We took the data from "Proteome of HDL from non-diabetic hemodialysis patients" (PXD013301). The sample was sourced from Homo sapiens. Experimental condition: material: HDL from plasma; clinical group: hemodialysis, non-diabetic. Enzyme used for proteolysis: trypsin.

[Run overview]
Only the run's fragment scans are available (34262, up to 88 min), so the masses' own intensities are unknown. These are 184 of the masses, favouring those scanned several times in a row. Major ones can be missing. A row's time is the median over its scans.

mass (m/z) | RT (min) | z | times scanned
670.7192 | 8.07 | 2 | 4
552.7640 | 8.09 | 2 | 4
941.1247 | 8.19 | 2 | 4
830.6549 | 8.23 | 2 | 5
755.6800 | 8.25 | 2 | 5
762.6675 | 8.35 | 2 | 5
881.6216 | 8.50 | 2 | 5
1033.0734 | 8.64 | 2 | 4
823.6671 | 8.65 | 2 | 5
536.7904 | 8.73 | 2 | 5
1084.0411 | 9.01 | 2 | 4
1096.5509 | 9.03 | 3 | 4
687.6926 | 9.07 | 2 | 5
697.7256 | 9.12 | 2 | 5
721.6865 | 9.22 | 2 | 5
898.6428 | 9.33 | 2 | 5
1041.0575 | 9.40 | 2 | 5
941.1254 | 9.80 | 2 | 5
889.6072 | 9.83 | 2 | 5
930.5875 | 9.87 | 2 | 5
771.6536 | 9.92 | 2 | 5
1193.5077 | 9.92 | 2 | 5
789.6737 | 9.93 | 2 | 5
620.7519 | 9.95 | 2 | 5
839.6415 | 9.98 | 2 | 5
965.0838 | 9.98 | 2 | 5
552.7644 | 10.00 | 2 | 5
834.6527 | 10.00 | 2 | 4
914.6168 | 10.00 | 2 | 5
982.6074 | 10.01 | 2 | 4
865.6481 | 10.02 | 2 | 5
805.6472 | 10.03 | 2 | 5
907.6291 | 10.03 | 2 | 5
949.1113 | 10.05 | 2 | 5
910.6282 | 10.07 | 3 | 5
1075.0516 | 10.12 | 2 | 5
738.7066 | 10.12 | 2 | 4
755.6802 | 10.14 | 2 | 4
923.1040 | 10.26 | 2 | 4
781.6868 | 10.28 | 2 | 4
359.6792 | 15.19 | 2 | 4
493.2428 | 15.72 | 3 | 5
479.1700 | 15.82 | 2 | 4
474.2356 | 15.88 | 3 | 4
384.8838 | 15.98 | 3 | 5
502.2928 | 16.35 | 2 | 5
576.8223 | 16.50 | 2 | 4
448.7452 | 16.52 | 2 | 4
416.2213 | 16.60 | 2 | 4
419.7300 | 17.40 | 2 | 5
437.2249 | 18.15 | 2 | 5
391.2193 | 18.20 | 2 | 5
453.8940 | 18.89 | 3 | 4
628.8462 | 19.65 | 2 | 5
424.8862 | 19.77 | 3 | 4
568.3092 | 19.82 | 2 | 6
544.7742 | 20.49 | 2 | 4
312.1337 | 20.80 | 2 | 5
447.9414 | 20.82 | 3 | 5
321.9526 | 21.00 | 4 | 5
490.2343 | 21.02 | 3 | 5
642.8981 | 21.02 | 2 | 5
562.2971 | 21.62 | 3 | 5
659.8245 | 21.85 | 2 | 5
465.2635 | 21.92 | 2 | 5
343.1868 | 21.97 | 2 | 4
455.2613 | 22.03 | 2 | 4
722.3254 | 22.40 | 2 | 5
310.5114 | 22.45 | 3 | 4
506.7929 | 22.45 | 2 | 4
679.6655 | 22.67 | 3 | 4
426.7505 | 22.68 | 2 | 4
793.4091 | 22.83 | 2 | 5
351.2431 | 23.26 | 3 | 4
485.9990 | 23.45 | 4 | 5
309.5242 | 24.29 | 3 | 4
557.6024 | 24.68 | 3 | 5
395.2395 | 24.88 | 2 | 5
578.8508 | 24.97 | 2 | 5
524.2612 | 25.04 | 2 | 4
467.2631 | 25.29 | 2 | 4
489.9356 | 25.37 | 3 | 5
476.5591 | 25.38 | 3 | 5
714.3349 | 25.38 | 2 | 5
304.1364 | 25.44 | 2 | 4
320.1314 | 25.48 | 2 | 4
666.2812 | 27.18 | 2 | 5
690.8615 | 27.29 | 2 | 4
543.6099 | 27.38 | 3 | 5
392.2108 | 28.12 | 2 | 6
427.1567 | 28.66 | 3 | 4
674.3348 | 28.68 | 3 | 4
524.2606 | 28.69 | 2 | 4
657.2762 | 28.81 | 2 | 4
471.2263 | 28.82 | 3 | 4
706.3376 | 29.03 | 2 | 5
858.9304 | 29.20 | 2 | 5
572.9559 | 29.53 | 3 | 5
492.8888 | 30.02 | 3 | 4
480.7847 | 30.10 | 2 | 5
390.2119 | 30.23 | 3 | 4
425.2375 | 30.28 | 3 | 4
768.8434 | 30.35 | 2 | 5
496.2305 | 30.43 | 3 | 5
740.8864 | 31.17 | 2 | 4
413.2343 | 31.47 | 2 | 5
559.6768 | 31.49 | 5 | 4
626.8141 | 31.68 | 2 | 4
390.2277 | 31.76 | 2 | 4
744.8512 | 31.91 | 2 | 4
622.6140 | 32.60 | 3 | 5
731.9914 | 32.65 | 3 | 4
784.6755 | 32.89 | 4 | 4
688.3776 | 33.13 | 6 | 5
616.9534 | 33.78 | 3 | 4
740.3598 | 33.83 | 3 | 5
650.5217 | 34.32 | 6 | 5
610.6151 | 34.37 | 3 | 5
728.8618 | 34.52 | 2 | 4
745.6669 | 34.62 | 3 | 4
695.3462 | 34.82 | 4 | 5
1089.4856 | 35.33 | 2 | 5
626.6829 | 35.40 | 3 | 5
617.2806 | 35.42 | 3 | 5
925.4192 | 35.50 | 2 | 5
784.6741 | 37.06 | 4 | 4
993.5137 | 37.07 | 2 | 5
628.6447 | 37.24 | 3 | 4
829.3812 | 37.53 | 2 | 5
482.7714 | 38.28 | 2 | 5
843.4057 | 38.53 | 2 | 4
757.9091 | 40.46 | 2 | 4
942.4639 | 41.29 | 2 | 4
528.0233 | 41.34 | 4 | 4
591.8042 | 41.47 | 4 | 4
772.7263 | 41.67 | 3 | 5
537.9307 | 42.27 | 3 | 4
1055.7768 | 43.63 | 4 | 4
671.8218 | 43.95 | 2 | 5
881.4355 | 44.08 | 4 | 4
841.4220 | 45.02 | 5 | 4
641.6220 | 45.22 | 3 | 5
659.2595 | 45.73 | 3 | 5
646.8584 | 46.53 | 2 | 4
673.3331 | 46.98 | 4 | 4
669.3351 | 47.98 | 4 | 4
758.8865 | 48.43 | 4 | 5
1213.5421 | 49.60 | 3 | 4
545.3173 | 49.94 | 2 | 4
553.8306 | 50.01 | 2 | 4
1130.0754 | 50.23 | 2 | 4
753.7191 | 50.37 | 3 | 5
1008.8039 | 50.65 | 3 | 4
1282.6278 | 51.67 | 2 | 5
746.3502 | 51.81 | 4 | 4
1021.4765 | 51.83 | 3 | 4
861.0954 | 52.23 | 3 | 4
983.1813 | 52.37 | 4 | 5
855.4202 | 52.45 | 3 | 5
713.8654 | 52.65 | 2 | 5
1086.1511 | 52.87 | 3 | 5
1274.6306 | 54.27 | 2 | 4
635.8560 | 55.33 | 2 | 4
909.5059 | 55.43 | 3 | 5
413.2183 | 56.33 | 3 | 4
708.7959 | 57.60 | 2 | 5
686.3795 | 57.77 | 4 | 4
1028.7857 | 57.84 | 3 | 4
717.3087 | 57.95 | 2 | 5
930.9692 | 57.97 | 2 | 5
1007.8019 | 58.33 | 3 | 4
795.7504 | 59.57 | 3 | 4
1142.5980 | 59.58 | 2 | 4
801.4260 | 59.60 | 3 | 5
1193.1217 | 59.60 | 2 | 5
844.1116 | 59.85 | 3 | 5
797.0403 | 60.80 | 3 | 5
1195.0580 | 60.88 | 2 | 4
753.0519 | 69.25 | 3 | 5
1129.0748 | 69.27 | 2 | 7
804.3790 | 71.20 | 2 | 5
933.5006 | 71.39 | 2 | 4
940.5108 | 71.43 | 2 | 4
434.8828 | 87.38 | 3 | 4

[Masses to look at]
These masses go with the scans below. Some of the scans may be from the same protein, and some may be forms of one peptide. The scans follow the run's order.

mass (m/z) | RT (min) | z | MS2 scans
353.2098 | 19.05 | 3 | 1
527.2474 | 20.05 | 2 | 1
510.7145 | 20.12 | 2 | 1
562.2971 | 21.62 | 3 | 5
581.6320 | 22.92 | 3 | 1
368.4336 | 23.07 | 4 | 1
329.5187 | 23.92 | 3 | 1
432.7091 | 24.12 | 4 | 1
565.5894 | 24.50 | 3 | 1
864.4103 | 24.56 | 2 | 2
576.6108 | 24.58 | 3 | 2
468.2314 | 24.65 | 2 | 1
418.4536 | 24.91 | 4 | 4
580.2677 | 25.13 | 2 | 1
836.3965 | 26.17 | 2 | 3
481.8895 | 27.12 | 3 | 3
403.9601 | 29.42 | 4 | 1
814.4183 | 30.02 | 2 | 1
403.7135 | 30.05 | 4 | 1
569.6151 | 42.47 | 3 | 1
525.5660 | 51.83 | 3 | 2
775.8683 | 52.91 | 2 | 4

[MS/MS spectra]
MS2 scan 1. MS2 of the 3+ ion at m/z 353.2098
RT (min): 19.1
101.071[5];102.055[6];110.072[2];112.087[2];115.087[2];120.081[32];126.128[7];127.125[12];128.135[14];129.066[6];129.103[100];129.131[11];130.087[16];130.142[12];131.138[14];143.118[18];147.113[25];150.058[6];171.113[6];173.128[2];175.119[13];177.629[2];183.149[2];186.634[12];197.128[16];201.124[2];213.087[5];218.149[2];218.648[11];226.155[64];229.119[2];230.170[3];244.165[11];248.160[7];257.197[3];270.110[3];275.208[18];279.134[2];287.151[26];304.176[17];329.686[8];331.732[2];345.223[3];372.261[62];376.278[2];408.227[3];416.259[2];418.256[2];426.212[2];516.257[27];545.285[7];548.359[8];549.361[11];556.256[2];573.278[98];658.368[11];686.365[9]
Assignments: immonium R-NH3 (112.087) | immonium F (120.081) | y_1-H2O (129.103) | y_1-NH3 (130.087) | GL-CO internal (143.118) | y_1 (147.113) | GL internal (171.113) | y_3^2 (186.634) | PD internal (213.087) | PK internal (226.155) | y_2-H2O (257.197) | PDG internal (270.110) | y_2 (275.208) | b_2-NH3 (287.151) | b_2 (304.176) | y_3 (372.261) | RPDG internal (426.212) | b_4 (516.257) | a_5 (545.285) | b_5-NH3 (556.256) | b_5 (573.278) | a_6 (658.368) | b_6 (686.365)
Assignment: FRPDGLPKK
Confidence: 99%
Runners-up: none found

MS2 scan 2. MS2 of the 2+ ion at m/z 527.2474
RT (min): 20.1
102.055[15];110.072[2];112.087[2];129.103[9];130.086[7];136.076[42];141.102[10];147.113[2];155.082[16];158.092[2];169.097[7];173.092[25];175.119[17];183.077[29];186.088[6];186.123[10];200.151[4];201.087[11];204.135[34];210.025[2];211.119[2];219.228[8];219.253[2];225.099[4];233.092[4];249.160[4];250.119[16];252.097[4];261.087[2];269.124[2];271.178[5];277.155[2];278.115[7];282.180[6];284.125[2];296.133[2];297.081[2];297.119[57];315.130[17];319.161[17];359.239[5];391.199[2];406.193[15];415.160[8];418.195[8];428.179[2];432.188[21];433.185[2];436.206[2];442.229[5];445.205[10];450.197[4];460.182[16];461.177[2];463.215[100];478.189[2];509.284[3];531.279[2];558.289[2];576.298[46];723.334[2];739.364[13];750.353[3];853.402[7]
Assignments: a_1 (102.055) | y_1-H2O (129.103) | y_1-NH3 (130.086) | immonium Y (136.076) | y_1 (147.113) | AN-CO internal (158.092) | a_2 (173.092) | b_2-H2O (183.077) | AN internal (186.088) | b_2 (201.087) | YI-CO internal (249.160) | NY-CO internal (250.119) | YI internal (277.155) | NY internal (278.115) | b_3-H2O (297.119) | b_3 (315.130) | y_2 (319.161) | NYI internal (391.199) | y_3 (406.193) | y_4-H2O (445.205) | a_4 (450.197) | b_4-H2O (460.182) | y_4 (463.215) | b_4 (478.189) | y_5-H2O (558.289) | y_5 (576.298) | y_6 (739.364) | y_7 (853.402)
Assignment: EANYIGSD(cam)K
Confidence: 70%
Runners-up: none found

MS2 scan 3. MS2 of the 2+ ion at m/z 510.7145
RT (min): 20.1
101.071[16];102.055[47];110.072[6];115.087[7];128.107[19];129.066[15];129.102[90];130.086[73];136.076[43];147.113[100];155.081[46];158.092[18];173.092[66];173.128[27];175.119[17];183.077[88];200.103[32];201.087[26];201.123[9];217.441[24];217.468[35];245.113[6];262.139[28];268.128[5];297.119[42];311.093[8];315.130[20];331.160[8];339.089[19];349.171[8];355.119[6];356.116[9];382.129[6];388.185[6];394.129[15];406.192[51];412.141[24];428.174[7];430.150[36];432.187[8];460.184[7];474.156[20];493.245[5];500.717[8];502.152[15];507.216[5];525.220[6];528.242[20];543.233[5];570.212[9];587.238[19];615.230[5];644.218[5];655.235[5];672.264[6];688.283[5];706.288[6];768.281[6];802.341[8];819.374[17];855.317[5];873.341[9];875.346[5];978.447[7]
Assignments: no assignments
Assignment: no peptide assigned

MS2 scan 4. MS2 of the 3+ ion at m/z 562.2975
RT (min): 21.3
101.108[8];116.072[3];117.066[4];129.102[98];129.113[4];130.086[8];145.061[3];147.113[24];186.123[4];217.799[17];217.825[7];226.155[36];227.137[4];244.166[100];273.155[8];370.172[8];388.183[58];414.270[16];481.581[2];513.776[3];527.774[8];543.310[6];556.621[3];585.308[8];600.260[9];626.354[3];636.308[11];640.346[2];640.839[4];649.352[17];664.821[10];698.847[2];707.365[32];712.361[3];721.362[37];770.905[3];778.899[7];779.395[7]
Assignments: immonium K (101.108) | a_2 (117.066) | y_1-H2O (129.102) | immonium R (129.113) | y_1-NH3 (130.086) | b_2 (145.061) | y_1 (147.113) | GK internal (186.123) | y_2-H2O (226.155) | y_2-NH3 (227.137) | y_2 (244.166) | b_3 (273.155) | b_4-H2O (370.172) | b_4 (388.183) | y_4 (414.270) | y_9^2 (543.310) | precursor-NH3^3 (556.621) | b_6 (600.260) | y_6 (626.354) | b_11^2 (636.308) | y_11-H2O^2 (640.346) | y_11-NH3^2 (640.839) | y_11^2 (649.352) | b_12^2 (664.821) | b_13-H2O^2 (712.361) | b_13^2 (721.362) | y_13^2 (770.905)
Assignment: SGKDPDRFRPDGLPK
Confidence: 99%
Runners-up: none found

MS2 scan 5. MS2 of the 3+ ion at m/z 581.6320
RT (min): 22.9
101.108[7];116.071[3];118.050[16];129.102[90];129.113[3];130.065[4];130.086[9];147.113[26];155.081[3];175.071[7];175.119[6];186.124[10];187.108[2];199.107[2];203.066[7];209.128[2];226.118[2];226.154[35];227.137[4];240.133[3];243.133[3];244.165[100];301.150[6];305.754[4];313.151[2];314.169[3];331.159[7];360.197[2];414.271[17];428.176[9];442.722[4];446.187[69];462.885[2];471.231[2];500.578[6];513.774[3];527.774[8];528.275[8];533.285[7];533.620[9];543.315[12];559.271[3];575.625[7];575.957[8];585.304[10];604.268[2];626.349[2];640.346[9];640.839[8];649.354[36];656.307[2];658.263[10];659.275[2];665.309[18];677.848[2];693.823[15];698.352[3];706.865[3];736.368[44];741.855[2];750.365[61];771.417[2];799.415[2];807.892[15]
Assignments: no assignments
Assignment: none found

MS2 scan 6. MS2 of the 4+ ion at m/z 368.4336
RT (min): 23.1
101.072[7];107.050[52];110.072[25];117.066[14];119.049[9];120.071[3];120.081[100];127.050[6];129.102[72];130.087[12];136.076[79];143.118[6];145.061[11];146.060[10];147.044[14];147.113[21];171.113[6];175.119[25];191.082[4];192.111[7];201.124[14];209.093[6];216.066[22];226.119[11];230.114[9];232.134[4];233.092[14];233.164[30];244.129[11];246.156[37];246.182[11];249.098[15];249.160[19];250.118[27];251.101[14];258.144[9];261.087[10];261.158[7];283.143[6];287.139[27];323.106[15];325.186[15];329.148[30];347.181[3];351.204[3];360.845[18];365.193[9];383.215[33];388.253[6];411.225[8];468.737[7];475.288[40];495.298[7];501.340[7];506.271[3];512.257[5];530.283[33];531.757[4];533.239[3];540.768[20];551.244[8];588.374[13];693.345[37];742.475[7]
Assignments: immonium H (110.072) | GS-CO internal (117.066) | immonium F (120.081) | GS-H2O internal (127.050) | immonium Y (136.076) | IG-CO internal (143.118) | GS internal (145.061) | IG internal (171.113) | y_1 (175.119) | y_3^2 (192.111) | DK internal (244.129) | y_2 (246.156) | a_2 (250.118) | IGS internal (258.144) | b_2-NH3 (261.087) | y_5^2 (347.181) | y_9^3 (360.845) | y_3 (383.215) | y_6^2 (411.225) | y_7^2 (468.737) | y_8^2 (512.257) | y_4 (530.283) | y_9-H2O^2 (531.757) | y_9^2 (540.768) | y_5 (693.345)
Assignment: NYIGSDKYFHAR
Confidence: 99%
Runners-up: none found

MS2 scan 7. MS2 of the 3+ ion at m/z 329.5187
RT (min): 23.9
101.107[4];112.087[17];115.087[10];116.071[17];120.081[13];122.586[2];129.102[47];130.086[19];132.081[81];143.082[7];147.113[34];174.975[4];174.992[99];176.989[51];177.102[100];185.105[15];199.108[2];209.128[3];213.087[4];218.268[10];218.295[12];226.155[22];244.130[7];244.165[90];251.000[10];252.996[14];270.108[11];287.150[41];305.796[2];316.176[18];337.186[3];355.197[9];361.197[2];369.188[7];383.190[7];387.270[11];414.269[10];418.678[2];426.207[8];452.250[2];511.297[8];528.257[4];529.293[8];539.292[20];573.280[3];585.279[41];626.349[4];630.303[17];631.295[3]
Compared with scan 4, the neutral mass is about 698.34 Da lighter. Recurring here: that scan's y_1, y_2, y_4 and y_6.
Assignments: immonium K (101.107) | immonium R-NH3 (112.087) | immonium F (120.081) | y_2^2 (122.586) | y_1-H2O (129.102) | y_1-NH3 (130.086) | y_1 (147.113) | a_1 (177.102) | y_2-H2O (226.155) | y_2 (244.165) | PDG internal (270.108) | b_2 (361.197) | RPD internal (369.188) | PDGL internal (383.190) | y_4 (414.269) | RPDG internal (426.207) | y_5-H2O (511.297) | y_5 (529.293) | b_4 (573.280) | y_6 (626.349) | b_5 (630.303)
Assignment: (cam)-FRPDGLPK
Confidence: 70%
Runners-up: none found

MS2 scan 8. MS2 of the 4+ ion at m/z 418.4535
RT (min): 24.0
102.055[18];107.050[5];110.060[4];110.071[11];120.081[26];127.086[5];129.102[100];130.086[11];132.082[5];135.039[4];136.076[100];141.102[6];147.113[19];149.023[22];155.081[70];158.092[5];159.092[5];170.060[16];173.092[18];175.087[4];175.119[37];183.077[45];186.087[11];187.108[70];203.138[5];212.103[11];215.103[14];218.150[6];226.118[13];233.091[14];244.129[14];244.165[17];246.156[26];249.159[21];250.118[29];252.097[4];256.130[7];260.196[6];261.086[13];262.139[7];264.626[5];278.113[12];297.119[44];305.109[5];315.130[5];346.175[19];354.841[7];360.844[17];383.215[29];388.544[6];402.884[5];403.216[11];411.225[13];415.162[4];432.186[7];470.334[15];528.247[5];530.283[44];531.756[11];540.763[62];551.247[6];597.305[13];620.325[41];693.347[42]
Compared with scan 6, the neutral mass is about 200.08 Da heavier. Recurring here: scan 6's y_1, y_2, y_3, y_4, y_5, y_6^2, y_9^2 and y_9^3.
Assignments: a_1 (102.055) | immonium H (110.071) | immonium F (120.081) | immonium Y (136.076) | y_1-NH3 (158.092) | a_2 (173.092) | y_1 (175.119) | b_2-H2O (183.077) | AN internal (186.087) | DK internal (244.129) | y_2 (246.156) | NY-CO internal (250.118) | NY internal (278.113) | b_3-H2O (297.119) | b_3 (315.130) | y_9^3 (360.844) | y_3 (383.215) | y_6^2 (411.225) | y_4 (530.283) | y_9-H2O^2 (531.756) | y_9^2 (540.763) | y_10^2 (597.305) | y_5 (693.347)
Assignment: EANYIGSDKYFHAR
Confidence: 99%
Runners-up: none found

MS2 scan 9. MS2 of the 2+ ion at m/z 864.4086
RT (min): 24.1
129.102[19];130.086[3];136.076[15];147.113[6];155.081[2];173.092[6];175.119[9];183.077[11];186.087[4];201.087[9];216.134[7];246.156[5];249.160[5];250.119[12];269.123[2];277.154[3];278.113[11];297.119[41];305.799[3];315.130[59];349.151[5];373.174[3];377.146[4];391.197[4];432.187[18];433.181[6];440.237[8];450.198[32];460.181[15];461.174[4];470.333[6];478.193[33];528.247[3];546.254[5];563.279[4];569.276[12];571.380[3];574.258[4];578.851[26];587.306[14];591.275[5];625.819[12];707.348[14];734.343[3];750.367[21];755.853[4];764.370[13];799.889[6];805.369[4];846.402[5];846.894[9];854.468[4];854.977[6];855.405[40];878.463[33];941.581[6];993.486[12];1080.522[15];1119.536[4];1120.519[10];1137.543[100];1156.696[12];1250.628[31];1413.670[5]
Relative to scan 8, the neutral mass is about 57.02 Da heavier. Recurring here: that scan's b_3, y_1 and y_2. Shifted by that mass, divided by the ion's charge: scan 8's y_3 to 440.237, y_4 to 587.306, y_5 to 750.367, y_9^2 to 569.276, y_10^2 to 625.819.
Assignments: immonium Y (136.076) | a_2 (173.092) | y_1 (175.119) | b_2-H2O (183.077) | AN internal (186.087) | b_2 (201.087) | y_2 (246.156) | YI-CO internal (249.160) | NY-CO internal (250.119) | YI internal (277.154) | NY internal (278.113) | b_3-H2O (297.119) | b_3 (315.130) | ANY internal (349.151) | IGSD internal (373.174) | NYI internal (391.197) | y_3 (440.237) | a_4 (450.198) | b_4-H2O (460.181) | b_4 (478.193) | a_5 (563.279) | y_9^2 (569.276) | y_4 (587.306) | b_5 (591.275) | y_10^2 (625.819) | y_11^2 (707.348) | y_5 (750.367) | y_12-NH3^2 (755.853) | y_12^2 (764.370) | y_13^2 (799.889) | precursor-H2O^2 (855.405) | y_6 (878.463) | y_7 (993.486) | y_8 (1080.522) | y_9-H2O (1119.536) | y_9-NH3 (1120.519) | y_9 (1137.543) | y_10 (1250.628)
Assignment: EANYIGSDKYFH(cam)AR
Confidence: 90%
Runners-up: none found

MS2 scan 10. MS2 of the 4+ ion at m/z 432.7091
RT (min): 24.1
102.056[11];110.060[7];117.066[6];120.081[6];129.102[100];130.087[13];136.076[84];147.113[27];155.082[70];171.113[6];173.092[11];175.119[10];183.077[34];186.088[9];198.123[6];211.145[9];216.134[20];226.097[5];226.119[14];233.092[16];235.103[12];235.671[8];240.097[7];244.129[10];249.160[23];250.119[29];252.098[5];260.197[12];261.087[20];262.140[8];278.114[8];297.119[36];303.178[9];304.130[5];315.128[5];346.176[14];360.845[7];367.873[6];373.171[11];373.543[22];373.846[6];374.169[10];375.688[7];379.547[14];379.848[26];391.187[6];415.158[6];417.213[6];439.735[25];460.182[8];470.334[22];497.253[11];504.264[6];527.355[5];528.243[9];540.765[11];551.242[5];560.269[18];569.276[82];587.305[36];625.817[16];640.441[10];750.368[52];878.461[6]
The same neutral mass as scan 9, at another charge and at about the same time. Recurring here: scan 9's b_3, y_1, y_4, y_5, y_6, y_9^2 and y_10^2.
Assignments: a_1 (102.056) | immonium F (120.081) | immonium Y (136.076) | IG internal (171.113) | a_2 (173.092) | y_1 (175.119) | b_2-H2O (183.077) | AN internal (186.088) | DK-CO internal (216.134) | DK internal (244.129) | NY-CO internal (250.119) | NY internal (278.114) | b_3-H2O (297.119) | b_3 (315.128) | y_8^3 (360.845) | IGSD internal (373.171) | y_5^2 (375.688) | y_6^2 (439.735) | b_4-H2O (460.182) | y_7^2 (497.253) | y_8^2 (540.765) | y_9-H2O^2 (560.269) | y_9^2 (569.276) | y_4 (587.305) | y_10^2 (625.817) | y_5 (750.368) | y_6 (878.461)
Assignment: EANYIGSDKYFH(cam)AR
Confidence: 55%
Runners-up: none found

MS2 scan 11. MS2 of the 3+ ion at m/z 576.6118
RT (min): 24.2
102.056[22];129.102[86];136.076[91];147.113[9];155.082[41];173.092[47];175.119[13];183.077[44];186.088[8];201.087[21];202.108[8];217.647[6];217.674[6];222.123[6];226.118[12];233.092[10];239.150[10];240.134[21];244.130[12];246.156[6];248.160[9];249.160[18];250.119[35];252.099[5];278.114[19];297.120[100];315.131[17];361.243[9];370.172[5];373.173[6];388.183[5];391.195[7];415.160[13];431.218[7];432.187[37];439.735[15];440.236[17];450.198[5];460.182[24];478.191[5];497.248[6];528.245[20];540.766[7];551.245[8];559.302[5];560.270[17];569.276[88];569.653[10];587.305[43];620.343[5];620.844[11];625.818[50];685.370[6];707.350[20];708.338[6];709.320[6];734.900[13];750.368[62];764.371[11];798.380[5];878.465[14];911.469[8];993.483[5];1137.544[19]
Same neutral mass as scan 9, at another charge and at about the same time. Shared peaks include that scan's y_5, y_6, y_7, y_9, y_9^2, y_10^2, y_11^2 and y_12^2.
Assignments: a_1 (102.056) | immonium Y (136.076) | a_2 (173.092) | y_1 (175.119) | b_2-H2O (183.077) | AN internal (186.088) | b_2 (201.087) | DK internal (244.130) | y_2 (246.156) | NY-CO internal (250.119) | NY internal (278.114) | b_3-H2O (297.120) | b_3 (315.131) | IGSD internal (373.173) | GSDK internal (388.183) | NYI internal (391.195) | y_6-NH3^2 (431.218) | y_6^2 (439.735) | y_3 (440.236) | a_4 (450.198) | b_4-H2O (460.182) | b_4 (478.191) | y_7^2 (497.248) | y_8^2 (540.766) | y_9-H2O^2 (560.270) | y_9^2 (569.276) | y_4 (587.305) | y_10^2 (625.818) | y_11^2 (707.350) | y_5 (750.368) | y_12^2 (764.371) | y_6 (878.465) | y_7 (993.483) | y_9 (1137.544)
Assignment: EANYIGSDKYFH(cam)AR
Confidence: 90%
Runners-up: none found

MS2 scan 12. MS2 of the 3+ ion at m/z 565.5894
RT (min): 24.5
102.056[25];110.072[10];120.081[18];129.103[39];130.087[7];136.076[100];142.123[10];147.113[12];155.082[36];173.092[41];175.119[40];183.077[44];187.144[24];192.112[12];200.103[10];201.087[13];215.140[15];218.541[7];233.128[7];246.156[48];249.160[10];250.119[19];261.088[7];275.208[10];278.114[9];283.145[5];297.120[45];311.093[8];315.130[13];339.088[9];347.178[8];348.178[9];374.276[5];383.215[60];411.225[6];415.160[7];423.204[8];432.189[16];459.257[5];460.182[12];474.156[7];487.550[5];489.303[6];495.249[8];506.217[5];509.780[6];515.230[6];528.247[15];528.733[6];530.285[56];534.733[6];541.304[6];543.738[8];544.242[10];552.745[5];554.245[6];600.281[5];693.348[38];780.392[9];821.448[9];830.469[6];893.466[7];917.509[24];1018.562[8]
Against scan 8, this peptide measures about 23.96 Da heavier. Shared peaks include scan 8's b_3, y_1, y_2, y_3, y_4, y_5 and y_6^2. Moved by the same mass, divided by the ion's charge: that scan's y_9^2 to 552.745.
Assignments: a_1 (102.056) | immonium H (110.072) | immonium F (120.081) | immonium Y (136.076) | a_2 (173.092) | y_1 (175.119) | b_2-H2O (183.077) | y_3^2 (192.112) | b_2 (201.087) | y_2 (246.156) | NY-CO internal (250.119) | NY internal (278.114) | b_3-H2O (297.120) | b_3 (315.130) | y_5^2 (347.178) | y_3 (383.215) | y_6^2 (411.225) | b_4-H2O (460.182) | y_8-H2O^2 (515.230) | y_4 (530.285) | y_9-H2O^2 (543.738) | y_9-H2O^2 M+1 (544.242) | y_9^2 (552.745) | y_10-H2O^2 (600.281) | y_5 (693.348) | y_6 (821.448)
Assignment: EANYIGSDKYFHAR, carrying an aluminium ion in place of three protons (+23.958 Da) at an undetermined site
Confidence: 90%
Runners-up: none found

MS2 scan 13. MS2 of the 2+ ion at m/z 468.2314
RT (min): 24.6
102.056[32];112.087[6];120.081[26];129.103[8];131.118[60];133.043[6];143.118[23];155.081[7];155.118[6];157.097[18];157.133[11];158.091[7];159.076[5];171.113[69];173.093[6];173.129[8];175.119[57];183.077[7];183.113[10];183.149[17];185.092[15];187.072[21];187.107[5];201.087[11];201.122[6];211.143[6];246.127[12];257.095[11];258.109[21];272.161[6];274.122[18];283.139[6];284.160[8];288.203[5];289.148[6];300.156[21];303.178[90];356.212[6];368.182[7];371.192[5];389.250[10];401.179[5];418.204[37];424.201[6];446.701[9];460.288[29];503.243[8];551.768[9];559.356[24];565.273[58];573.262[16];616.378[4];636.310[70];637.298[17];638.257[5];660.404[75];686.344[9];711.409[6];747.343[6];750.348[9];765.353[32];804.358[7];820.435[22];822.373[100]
Assignments: immonium E (102.056) | immonium R-NH3 (112.087) | immonium F (120.081) | a_2 (143.118) | y_1-NH3 (158.091) | GE-CO internal (159.076) | b_2 (171.113) | EA-CO internal (173.093) | y_1 (175.119) | EA-H2O internal (183.077) | GE internal (187.072) | EA internal (201.087) | GEA internal (258.109) | a_3 (272.161) | y_5^2 (283.139) | b_3 (300.156) | y_3 (303.178) | b_4 (371.192) | y_4-NH3 (401.179) | y_4 (418.204) | y_5 (565.273) | y_6 (636.310) | y_7-H2O (747.343) | y_7 (765.353) | y_8-H2O (804.358) | y_8 (822.373)
Assignment: LGEAFDGAR
Confidence: 99%
Runners-up: none found

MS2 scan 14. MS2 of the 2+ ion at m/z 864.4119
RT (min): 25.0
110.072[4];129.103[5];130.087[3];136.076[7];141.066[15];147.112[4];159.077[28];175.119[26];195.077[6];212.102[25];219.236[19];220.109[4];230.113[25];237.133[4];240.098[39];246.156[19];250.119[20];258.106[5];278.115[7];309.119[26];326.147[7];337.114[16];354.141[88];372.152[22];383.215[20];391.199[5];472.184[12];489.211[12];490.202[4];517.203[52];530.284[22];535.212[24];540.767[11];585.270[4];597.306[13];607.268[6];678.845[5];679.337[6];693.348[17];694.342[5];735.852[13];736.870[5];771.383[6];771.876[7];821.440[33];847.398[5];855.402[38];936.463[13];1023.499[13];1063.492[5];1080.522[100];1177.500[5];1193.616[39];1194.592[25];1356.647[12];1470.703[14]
Against scan 8, the neutral mass is about 57.02 Da heavier. Recurring here: scan 8's y_1, y_2, y_3, y_4, y_5, y_9^2 and y_10^2. Moved by the same mass: that scan's b_3 to 372.152.
Assignments: immonium H (110.072) | immonium Y (136.076) | a_1 (159.077) | y_1 (175.119) | a_2 (230.113) | b_2-H2O (240.098) | y_2 (246.156) | NY-CO internal (250.119) | b_2 (258.106) | NY internal (278.115) | b_3-H2O (354.141) | b_3 (372.152) | y_3 (383.215) | NYI internal (391.199) | b_4-H2O (517.203) | y_4 (530.284) | b_4 (535.212) | y_9^2 (540.767) | y_10^2 (597.306) | y_11^2 (678.845) | y_5 (693.348) | y_12^2 (735.852) | y_13^2 (771.383) | y_6 (821.440) | precursor-H2O^2 (855.402) | y_7 (936.463) | y_8 (1023.499) | y_9-NH3 (1063.492) | y_9 (1080.522) | y_10 (1193.616) | y_11 (1356.647) | y_12 (1470.703)
Assignment: E(cam)ANYIGSDKYFHAR
Confidence: 65%
Runners-up: (cam)-EANYIGSDKYFHAR (25%)
The peaks do not settle the modification site.

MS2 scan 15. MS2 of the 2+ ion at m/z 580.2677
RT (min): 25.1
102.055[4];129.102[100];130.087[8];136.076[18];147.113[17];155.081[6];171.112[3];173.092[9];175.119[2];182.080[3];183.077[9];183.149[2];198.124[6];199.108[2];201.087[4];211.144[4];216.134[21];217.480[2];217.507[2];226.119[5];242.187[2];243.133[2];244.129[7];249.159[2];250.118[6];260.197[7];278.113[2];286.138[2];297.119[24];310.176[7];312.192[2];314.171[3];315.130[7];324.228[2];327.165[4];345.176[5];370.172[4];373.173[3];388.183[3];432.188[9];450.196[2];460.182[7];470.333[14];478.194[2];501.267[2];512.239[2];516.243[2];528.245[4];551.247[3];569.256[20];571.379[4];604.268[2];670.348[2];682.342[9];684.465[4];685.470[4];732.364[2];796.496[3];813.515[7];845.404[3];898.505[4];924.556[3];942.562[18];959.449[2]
Compared with scan 9, the neutral mass is about 568.28 Da lighter. The peaks in common include scan 9's b_2, b_3 and b_4. Shifted by that mass: scan 9's y_5 to 182.080 (y_1 here), y_6 to 310.176 (y_2 here), y_8 to 512.239 (y_4 here), y_9 to 569.256 (y_5 here), y_10 to 682.342 (y_6 here).
Assignments: a_1 (102.055) | immonium Y (136.076) | a_2 (173.092) | y_1 (182.080) | b_2-H2O (183.077) | b_2 (201.087) | b_3-H2O (297.119) | y_2 (310.176) | b_3 (315.130) | IGSD internal (373.173) | GSDK internal (388.183) | a_4 (450.196) | b_4-H2O (460.182) | b_4 (478.194) | y_4 (512.239) | y_5-H2O (551.247) | y_5 (569.256) | y_6 (682.342) | y_7 (845.404) | y_8 (959.449)
Assignment: EANYIGSDKY
Confidence: 99%
Runners-up: none found

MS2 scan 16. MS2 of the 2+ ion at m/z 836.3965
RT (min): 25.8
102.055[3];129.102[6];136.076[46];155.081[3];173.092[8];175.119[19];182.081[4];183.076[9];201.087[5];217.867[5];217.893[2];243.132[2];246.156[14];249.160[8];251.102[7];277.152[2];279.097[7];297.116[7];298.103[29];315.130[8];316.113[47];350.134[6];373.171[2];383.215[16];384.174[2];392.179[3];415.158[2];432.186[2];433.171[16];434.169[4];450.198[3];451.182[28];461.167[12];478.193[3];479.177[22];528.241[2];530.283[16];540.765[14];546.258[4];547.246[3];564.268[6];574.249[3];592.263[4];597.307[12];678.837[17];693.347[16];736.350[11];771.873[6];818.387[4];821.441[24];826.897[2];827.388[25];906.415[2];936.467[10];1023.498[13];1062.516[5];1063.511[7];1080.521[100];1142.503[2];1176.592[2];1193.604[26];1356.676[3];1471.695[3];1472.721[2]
Relative to scan 8, this peptide measures about 0.99 Da heavier. The peaks in common include that scan's y_1, y_2, y_3, y_4, y_5, y_9^2 and y_10^2.
Assignments: a_1 (102.055) | immonium Y (136.076) | a_2 (173.092) | y_1 (175.119) | b_2-H2O (183.076) | b_2 (201.087) | y_2 (246.156) | YI-CO internal (249.160) | N(deam)Y-CO internal (251.102) | YI internal (277.152) | N(deam)Y internal (279.097) | b_3-H2O (298.103) | b_3 (316.113) | AN(deam)Y internal (350.134) | IGSD internal (373.171) | y_3 (383.215) | N(deam)YI internal (392.179) | a_4 (451.182) | b_4-H2O (461.167) | b_4 (479.177) | y_4 (530.283) | y_9^2 (540.765) | a_5 (564.268) | b_5-H2O (574.249) | b_5 (592.263) | y_10^2 (597.307) | y_11^2 (678.837) | y_5 (693.347) | y_12^2 (736.350) | y_13^2 (771.873) | y_6 (821.441) | precursor-H2O^2 (827.388) | y_7 (936.467) | y_8 (1023.498) | y_9-H2O (1062.516) | y_9 (1080.521) | b_10 (1142.503) | y_10 (1193.604) | y_11 (1356.676) | y_12 (1471.695)
Assignment: EAN(deam)YIGSDKYFHAR
Confidence: 90%
Runners-up: none found

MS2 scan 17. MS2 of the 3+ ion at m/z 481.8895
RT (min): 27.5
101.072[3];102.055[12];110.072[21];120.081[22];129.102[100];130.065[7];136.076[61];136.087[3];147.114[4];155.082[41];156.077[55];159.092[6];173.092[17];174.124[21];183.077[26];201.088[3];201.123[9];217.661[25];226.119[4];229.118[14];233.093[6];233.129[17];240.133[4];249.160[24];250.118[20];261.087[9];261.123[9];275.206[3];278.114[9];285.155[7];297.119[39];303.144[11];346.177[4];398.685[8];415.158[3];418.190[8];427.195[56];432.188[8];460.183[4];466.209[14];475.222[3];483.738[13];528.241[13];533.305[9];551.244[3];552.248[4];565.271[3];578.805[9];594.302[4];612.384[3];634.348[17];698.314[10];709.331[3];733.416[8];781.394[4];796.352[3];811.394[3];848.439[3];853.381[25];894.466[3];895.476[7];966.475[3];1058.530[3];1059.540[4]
Compared with scan 8, this peptide measures about 227.14 Da lighter. Moved by the same mass, divided by the ion's charge: that scan's y_3 to 156.077 (y_1 here), y_4 to 303.144 (y_2 here), y_5 to 466.209 (y_3 here), y_9^2 to 427.195 (y_7^2 here), y_10^2 to 483.738 (y_8^2 here).
Assignments: a_1 (102.055) | immonium H (110.072) | immonium F (120.081) | immonium Y (136.076) | y_1 (156.077) | a_2 (173.092) | b_2-H2O (183.077) | b_2 (201.088) | NY-CO internal (250.118) | NY internal (278.114) | b_3-H2O (297.119) | y_2 (303.144) | y_6^2 (398.685) | y_7-H2O^2 (418.190) | y_7^2 (427.195) | b_4-H2O (460.183) | y_3 (466.209) | y_8-NH3^2 (475.222) | y_8^2 (483.738) | y_9^2 (565.271) | y_4 (594.302) | y_5 (709.331) | y_6 (796.352) | y_7 (853.381) | y_8 (966.475)
Assignment: EANYIGSDKYFH
Confidence: 99%
Runners-up: none found

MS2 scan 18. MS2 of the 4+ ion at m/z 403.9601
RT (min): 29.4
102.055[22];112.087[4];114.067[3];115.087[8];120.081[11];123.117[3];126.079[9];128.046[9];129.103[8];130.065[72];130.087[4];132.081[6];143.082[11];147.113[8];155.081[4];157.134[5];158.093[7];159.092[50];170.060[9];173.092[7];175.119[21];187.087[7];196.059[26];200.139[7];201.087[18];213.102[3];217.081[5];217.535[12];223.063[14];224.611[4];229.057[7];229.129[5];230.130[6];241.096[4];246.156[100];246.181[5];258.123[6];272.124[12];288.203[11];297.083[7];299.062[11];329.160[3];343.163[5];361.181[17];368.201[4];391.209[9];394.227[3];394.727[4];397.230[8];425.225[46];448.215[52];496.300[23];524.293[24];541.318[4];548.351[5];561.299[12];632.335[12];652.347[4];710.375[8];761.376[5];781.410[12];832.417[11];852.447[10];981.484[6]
Assignments: immonium E (102.055) | immonium R-NH3 (112.087) | y_1-NH3 (158.093) | immonium W (159.092) | y_1 (175.119) | y_4^2 (224.611) | y_2-NH3 (229.129) | y_2 (246.156) | AAE internal (272.124) | AWA internal (329.160) | y_3 (361.181) | b_4 (368.201) | a_5 (397.230) | b_5 (425.225) | y_4 (448.215) | y_5 (561.299)
Assignment: RGPGGAWAAEVISN(deam)AR
Confidence: 90%
Runners-up: none found

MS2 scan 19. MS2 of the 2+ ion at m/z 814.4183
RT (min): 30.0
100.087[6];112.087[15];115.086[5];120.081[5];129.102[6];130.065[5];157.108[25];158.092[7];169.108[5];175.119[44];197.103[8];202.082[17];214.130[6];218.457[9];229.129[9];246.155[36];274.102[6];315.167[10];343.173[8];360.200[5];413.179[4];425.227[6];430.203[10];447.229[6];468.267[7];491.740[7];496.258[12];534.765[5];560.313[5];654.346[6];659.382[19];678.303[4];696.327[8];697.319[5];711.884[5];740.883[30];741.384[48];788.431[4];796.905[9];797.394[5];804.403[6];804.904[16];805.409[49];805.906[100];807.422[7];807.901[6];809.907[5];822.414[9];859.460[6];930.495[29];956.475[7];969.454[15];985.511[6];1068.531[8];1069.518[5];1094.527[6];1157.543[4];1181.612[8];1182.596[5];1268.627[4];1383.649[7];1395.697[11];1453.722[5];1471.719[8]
Against scan 18, the neutral mass is about 15.01 Da heavier. Shared peaks include scan 18's b_5, y_1 and y_2.
Assignments: immonium R-NH3 (112.087) | y_1-H2O (157.108) | y_1-NH3 (158.092) | y_1 (175.119) | b_2-NH3 (197.103) | SN internal (202.082) | b_2 (214.130) | y_2-NH3 (229.129) | y_2 (246.155) | ISN internal (315.167) | y_3-NH3 (343.173) | y_3 (360.200) | b_5 (425.227) | y_4-NH3 (430.203) | y_4 (447.229) | a_6 (468.267) | b_6 (496.258) | b_11^2 (534.765) | y_5 (560.313) | y_6 (659.382) | y_7 (788.431) | precursor-H2O^2 (805.409) | precursor-NH3^2 (805.906) | b_9-H2O (822.414) | y_8 (859.460) | y_9 (930.495) | b_10 (969.454) | b_11 (1068.531) | b_12 (1181.612) | b_13 (1268.627) | b_15 (1453.722) | y_15 (1471.719)
Assignment: RGPGGAW(ox)AAEVISNAR
Confidence: 85%
Runners-up: none found

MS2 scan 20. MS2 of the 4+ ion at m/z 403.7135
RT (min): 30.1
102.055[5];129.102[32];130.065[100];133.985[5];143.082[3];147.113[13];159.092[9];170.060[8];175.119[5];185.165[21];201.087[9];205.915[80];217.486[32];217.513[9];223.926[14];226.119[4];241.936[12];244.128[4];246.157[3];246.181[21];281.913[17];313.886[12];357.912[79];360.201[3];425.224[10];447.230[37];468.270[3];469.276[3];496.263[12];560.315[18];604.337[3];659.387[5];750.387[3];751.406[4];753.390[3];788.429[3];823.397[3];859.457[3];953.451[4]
Compared with scan 18, the neutral mass is about 0.99 Da lighter. The peaks in common include that scan's b_5, y_1 and y_2. Moved by the same mass: scan 18's y_3 to 360.201, y_4 to 447.230, y_5 to 560.315.
Assignments: immonium E (102.055) | immonium W (159.092) | y_1 (175.119) | y_2 (246.157) | y_3 (360.201) | b_5 (425.224) | y_4 (447.230) | a_6 (468.270) | b_6 (496.263) | y_5 (560.315) | y_6 (659.387) | b_8 (753.390) | y_7 (788.429) | y_8 (859.457) | b_10 (953.451)
Assignment: RGPGGAWAAEVISNAR
Confidence: 99%
Runners-up: none found

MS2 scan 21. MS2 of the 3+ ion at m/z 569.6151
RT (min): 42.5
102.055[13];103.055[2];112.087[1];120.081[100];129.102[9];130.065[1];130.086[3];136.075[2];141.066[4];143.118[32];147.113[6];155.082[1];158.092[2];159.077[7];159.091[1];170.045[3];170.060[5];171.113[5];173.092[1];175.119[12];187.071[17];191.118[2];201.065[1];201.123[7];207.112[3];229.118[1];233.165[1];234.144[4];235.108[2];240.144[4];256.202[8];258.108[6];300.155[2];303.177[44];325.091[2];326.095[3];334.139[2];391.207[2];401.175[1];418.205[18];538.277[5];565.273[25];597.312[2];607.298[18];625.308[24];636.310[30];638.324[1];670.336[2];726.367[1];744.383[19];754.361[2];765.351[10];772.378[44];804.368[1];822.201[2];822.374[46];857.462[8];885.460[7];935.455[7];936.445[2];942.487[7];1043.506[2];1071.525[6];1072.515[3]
Relative to scan 13, the neutral mass is about 771.38 Da heavier. The peaks in common include that scan's y_1, y_3, y_4, y_5, y_6, y_7 and y_8. Moved by the same mass: scan 13's b_2 to 942.487 (b_8 here), b_3 to 1071.525 (b_9 here).
Assignments: immonium E (102.055) | immonium R-NH3 (112.087) | immonium F (120.081) | LG-CO internal (143.118) | y_1-NH3 (158.092) | GE-CO internal (159.077) | LG internal (171.113) | y_1 (175.119) | GE internal (187.071) | SF-CO internal (207.112) | SF internal (235.108) | GEA internal (258.108) | LGE internal (300.155) | y_3 (303.177) | AFD internal (334.139) | b_3 (391.207) | y_4-NH3 (401.175) | y_4 (418.205) | b_4 (538.277) | y_5 (565.273) | a_5 (597.312) | b_5-H2O (607.298) | b_5 (625.308) | y_6 (636.310) | a_6 (744.383) | b_6-H2O (754.361) | y_7 (765.351) | b_6 (772.378) | y_8-H2O (804.368) | y_8 (822.374) | a_7 (857.462) | b_7 (885.460) | y_9 (935.455) | b_8 (942.487) | b_9 (1071.525)
Assignment: RSFFSFLGEAFDGAR
Confidence: 99%
Runners-up: none found

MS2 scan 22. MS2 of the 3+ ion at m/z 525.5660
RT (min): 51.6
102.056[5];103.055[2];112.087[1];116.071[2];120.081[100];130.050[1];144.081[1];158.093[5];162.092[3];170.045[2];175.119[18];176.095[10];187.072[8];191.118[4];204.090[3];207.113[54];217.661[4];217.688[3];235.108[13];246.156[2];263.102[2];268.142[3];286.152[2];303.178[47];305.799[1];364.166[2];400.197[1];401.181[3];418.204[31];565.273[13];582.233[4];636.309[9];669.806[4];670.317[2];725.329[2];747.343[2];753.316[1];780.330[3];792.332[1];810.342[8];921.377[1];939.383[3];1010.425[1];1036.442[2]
Assignments: no assignments
Assignment: unknown

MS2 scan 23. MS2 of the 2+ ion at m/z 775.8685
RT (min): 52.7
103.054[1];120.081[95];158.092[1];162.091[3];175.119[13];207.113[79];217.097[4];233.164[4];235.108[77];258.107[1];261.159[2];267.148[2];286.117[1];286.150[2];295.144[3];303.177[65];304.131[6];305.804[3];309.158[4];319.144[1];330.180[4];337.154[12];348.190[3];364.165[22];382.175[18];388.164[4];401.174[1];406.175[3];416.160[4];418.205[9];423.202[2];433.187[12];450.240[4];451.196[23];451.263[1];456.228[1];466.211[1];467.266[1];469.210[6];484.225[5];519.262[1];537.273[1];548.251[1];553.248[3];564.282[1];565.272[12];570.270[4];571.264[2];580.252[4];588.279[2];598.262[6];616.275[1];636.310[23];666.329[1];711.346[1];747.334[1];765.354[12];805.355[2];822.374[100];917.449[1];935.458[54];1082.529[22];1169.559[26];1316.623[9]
Compared with scan 21, this peptide measures about 156.10 Da lighter. The peaks in common include that scan's y_1, y_3, y_4, y_5, y_6, y_7, y_8 and y_9. Shifted by that mass: scan 21's b_3 to 235.108 (b_2 here), b_4 to 382.175 (b_3 here), b_5 to 469.210 (b_4 here), b_6 to 616.275 (b_5 here).
Assignments: immonium F (120.081) | y_1-NH3 (158.092) | y_1 (175.119) | a_2 (207.113) | b_2-H2O (217.097) | FL-CO internal (233.164) | b_2 (235.108) | GEA internal (258.107) | FL internal (261.159) | FF-CO internal (267.148) | y_3-NH3 (286.150) | FF internal (295.144) | y_3 (303.177) | SFL-H2O internal (330.180) | SFL internal (348.190) | b_3-H2O (364.165) | b_3 (382.175) | y_4-NH3 (401.174) | y_4 (418.205) | b_4-H2O (451.196) | b_4 (469.210) | y_5-NH3 (548.251) | y_5 (565.272) | a_5 (588.279) | b_5-H2O (598.262) | b_5 (616.275) | y_6 (636.310) | b_6-H2O (711.346) | y_7-H2O (747.334) | y_7 (765.354) | y_8-NH3 (805.355) | y_8 (822.374) | y_9-H2O (917.449) | y_9 (935.458) | y_10 (1082.529) | y_11 (1169.559) | y_12 (1316.623)
Assignment: SFFSFLGEAFDGAR
Confidence: 99%
Runners-up: none found

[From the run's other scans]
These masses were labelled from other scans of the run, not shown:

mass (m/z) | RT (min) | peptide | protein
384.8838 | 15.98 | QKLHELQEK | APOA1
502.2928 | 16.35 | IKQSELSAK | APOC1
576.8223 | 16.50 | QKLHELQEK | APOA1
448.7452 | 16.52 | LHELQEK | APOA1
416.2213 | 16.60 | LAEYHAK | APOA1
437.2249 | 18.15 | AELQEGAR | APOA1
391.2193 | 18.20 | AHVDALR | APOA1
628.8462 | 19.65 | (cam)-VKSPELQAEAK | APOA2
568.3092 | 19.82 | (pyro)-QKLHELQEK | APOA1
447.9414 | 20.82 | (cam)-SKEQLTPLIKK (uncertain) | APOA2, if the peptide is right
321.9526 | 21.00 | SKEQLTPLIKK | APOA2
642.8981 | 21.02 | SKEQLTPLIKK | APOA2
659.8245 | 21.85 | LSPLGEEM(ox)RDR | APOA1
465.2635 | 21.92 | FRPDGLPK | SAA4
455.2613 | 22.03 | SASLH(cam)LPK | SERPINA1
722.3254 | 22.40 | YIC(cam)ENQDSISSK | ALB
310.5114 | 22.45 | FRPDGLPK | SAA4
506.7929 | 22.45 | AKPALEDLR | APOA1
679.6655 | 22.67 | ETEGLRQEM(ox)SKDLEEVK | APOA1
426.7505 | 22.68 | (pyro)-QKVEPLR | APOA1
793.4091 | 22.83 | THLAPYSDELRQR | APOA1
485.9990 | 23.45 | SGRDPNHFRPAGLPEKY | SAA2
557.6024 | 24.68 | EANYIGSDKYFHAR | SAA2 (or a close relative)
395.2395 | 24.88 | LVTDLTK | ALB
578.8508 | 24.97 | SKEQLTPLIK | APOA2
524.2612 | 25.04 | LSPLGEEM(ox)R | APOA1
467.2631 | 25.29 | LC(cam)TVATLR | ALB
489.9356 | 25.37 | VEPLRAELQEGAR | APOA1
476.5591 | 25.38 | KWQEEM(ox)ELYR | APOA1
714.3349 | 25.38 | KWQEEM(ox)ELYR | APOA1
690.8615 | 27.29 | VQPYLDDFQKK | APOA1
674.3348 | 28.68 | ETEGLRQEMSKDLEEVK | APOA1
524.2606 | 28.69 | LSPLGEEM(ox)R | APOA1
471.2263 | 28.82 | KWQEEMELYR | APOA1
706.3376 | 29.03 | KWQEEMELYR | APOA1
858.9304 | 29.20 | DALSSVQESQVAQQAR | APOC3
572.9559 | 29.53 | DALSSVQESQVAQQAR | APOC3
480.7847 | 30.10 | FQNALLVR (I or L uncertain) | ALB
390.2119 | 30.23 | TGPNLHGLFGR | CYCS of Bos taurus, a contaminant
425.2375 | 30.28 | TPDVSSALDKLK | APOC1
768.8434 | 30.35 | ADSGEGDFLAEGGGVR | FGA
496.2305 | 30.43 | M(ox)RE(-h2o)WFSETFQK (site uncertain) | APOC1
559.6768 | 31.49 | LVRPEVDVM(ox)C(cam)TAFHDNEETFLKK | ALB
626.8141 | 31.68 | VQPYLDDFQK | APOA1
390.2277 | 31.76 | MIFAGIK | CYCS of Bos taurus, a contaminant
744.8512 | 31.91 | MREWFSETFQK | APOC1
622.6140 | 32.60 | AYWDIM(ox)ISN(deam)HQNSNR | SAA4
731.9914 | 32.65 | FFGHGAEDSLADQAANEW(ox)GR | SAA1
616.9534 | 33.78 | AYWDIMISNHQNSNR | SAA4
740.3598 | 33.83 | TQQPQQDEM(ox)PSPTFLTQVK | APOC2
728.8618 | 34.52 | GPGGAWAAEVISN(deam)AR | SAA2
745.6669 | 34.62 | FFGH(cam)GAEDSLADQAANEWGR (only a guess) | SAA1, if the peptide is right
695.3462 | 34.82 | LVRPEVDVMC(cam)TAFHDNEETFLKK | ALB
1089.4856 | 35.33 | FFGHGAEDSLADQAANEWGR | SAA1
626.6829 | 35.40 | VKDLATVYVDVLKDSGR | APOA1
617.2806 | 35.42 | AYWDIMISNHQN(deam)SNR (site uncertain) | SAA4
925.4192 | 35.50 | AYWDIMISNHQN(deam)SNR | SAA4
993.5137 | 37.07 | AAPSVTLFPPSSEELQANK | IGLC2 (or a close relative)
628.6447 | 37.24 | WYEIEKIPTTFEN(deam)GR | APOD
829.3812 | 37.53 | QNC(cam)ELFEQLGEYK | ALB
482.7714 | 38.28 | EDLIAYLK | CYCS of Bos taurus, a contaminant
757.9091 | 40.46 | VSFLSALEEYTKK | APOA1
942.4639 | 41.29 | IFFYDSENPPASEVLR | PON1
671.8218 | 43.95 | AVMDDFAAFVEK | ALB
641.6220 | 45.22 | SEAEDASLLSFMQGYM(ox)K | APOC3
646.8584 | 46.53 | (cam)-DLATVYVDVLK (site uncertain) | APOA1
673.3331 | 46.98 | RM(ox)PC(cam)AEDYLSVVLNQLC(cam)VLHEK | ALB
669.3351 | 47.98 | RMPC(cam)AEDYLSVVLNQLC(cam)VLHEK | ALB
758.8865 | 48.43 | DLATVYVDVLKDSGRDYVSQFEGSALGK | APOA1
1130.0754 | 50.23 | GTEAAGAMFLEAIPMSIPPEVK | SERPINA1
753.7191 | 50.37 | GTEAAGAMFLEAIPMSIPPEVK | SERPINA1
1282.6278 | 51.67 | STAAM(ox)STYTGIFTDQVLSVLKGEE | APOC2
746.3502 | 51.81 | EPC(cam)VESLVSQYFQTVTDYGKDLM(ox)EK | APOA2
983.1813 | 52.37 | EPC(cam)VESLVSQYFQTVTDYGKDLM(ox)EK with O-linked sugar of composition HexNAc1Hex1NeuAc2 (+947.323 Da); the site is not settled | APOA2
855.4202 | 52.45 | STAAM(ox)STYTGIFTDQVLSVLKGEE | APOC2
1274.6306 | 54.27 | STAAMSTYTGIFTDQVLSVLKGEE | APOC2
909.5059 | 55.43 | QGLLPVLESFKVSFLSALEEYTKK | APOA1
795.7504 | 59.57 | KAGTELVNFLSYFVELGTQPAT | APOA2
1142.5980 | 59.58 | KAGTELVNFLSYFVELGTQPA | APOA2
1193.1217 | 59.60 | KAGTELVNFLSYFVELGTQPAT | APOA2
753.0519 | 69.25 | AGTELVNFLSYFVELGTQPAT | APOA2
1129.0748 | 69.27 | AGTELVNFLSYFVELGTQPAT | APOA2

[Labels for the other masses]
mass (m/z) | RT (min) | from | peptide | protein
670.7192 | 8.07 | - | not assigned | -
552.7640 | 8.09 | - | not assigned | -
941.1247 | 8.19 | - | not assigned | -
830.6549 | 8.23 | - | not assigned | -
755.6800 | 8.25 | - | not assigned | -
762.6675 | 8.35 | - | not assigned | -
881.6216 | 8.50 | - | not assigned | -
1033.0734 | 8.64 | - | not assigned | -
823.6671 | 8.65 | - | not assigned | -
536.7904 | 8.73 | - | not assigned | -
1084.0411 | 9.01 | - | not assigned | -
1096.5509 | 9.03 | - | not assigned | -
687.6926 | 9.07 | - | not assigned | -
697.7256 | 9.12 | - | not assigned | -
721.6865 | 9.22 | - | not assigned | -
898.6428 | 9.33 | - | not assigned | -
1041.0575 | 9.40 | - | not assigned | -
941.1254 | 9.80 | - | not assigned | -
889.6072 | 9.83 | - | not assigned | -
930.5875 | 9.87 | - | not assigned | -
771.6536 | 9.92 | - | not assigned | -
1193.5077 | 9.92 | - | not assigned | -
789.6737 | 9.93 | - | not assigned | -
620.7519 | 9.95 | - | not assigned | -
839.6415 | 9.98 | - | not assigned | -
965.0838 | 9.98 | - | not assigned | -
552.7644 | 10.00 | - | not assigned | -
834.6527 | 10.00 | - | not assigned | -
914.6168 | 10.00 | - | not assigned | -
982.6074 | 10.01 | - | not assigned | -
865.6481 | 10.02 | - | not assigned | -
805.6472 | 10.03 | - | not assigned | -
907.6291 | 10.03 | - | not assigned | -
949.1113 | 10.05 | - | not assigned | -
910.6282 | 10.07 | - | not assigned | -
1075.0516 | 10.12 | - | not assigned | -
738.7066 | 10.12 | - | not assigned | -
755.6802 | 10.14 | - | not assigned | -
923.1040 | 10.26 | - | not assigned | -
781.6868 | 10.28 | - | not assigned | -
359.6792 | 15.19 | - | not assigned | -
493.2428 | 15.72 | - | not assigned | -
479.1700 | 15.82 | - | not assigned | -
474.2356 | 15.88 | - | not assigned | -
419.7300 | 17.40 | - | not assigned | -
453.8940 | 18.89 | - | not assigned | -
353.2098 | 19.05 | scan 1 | FRPDGLPKK | SAA4
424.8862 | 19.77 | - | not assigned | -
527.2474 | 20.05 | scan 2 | EANYIGSD(cam)K (uncertain) | SAA2 (or a close relative), if the peptide is right
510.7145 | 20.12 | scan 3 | not assigned | -
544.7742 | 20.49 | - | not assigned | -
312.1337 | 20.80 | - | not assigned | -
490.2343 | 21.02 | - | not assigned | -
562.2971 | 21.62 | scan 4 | SGKDPDRFRPDGLPK | SAA4
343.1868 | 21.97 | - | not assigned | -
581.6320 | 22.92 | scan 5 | not assigned | -
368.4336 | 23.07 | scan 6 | NYIGSDKYFHAR | SAA2 (or a close relative)
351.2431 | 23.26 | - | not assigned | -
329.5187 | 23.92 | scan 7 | (cam)-FRPDGLPK (uncertain) | SAA4, if the peptide is right
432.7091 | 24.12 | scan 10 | EANYIGSDKYFH(cam)AR (uncertain) | SAA2 (or a close relative), if the peptide is right
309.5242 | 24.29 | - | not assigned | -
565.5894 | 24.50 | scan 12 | EANYIGSDKYFHAR with an aluminium ion in place of three protons (+23.958 Da) (unlocalised) | SAA2 (or a close relative)
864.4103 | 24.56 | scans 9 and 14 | EANYIGSDKYFH(cam)AR | SAA2 (or a close relative)
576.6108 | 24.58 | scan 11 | EANYIGSDKYFH(cam)AR | SAA2 (or a close relative)
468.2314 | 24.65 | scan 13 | LGEAFDGAR | SAA2 (or a close relative)
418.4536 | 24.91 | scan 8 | EANYIGSDKYFHAR | SAA2 (or a close relative)
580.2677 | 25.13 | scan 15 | EANYIGSDKY | SAA2 (or a close relative)
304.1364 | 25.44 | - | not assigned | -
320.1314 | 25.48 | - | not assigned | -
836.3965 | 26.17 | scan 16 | EAN(deam)YIGSDKYFHAR | SAA2 (or a close relative)
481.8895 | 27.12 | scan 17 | EANYIGSDKYFH | SAA2 (or a close relative)
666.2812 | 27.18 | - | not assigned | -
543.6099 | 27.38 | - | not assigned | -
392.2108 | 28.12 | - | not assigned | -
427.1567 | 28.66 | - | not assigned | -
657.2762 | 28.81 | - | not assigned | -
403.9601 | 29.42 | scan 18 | RGPGGAWAAEVISN(deam)AR | SAA2
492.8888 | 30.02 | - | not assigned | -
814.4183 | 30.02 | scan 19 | RGPGGAW(ox)AAEVISNAR | SAA2
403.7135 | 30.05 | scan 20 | RGPGGAWAAEVISNAR | SAA2
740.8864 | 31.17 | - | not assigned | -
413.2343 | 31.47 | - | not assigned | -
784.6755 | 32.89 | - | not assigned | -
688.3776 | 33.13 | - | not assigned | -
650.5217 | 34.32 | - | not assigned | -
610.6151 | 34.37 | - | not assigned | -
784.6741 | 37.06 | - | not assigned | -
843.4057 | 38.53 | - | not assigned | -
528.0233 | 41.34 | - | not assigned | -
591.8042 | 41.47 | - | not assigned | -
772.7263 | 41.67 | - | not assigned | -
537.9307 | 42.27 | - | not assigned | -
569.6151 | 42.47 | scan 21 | RSFFSFLGEAFDGAR | SAA2 (or a close relative)
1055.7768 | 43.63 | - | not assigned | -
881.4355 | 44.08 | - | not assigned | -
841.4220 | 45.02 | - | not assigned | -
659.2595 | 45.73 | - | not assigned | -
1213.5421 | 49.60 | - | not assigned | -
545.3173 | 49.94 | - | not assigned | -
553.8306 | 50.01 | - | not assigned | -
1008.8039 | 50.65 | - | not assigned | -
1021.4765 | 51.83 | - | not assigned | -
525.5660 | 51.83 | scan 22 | not assigned | -
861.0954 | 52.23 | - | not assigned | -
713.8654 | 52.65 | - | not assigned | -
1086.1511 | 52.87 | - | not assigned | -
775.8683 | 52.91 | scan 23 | SFFSFLGEAFDGAR | SAA2 (or a close relative)
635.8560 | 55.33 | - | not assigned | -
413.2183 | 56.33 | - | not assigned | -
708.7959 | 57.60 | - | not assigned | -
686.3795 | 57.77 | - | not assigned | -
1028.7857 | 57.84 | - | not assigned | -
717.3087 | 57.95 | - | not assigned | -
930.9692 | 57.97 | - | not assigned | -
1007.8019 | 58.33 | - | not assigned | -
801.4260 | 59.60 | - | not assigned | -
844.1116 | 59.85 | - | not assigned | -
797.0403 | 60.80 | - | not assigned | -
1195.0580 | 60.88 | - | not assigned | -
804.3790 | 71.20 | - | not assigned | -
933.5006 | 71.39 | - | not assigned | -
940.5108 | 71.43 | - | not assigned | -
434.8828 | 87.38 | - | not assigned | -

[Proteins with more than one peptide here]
- Scans 1 and 4: 2 peptides of Serum amyloid A-4 protein (SAA4, P35542). These scans cover residues 114-129 of its 130 residues. Scan 7 may belong here too.
- Scans 6, 8, 9, 11, 12, 13, 14, 15, 16, 17, 18, 19, 20, 21 and 23: 8 peptides of Serum amyloid A-2 protein (SAA2, P0DJI9). These scans cover residues 19-33, 44-57 and 65-80 of its 122 residues. 7 of the peptides could also come from a close relative. Scans 2 and 10 may belong here too.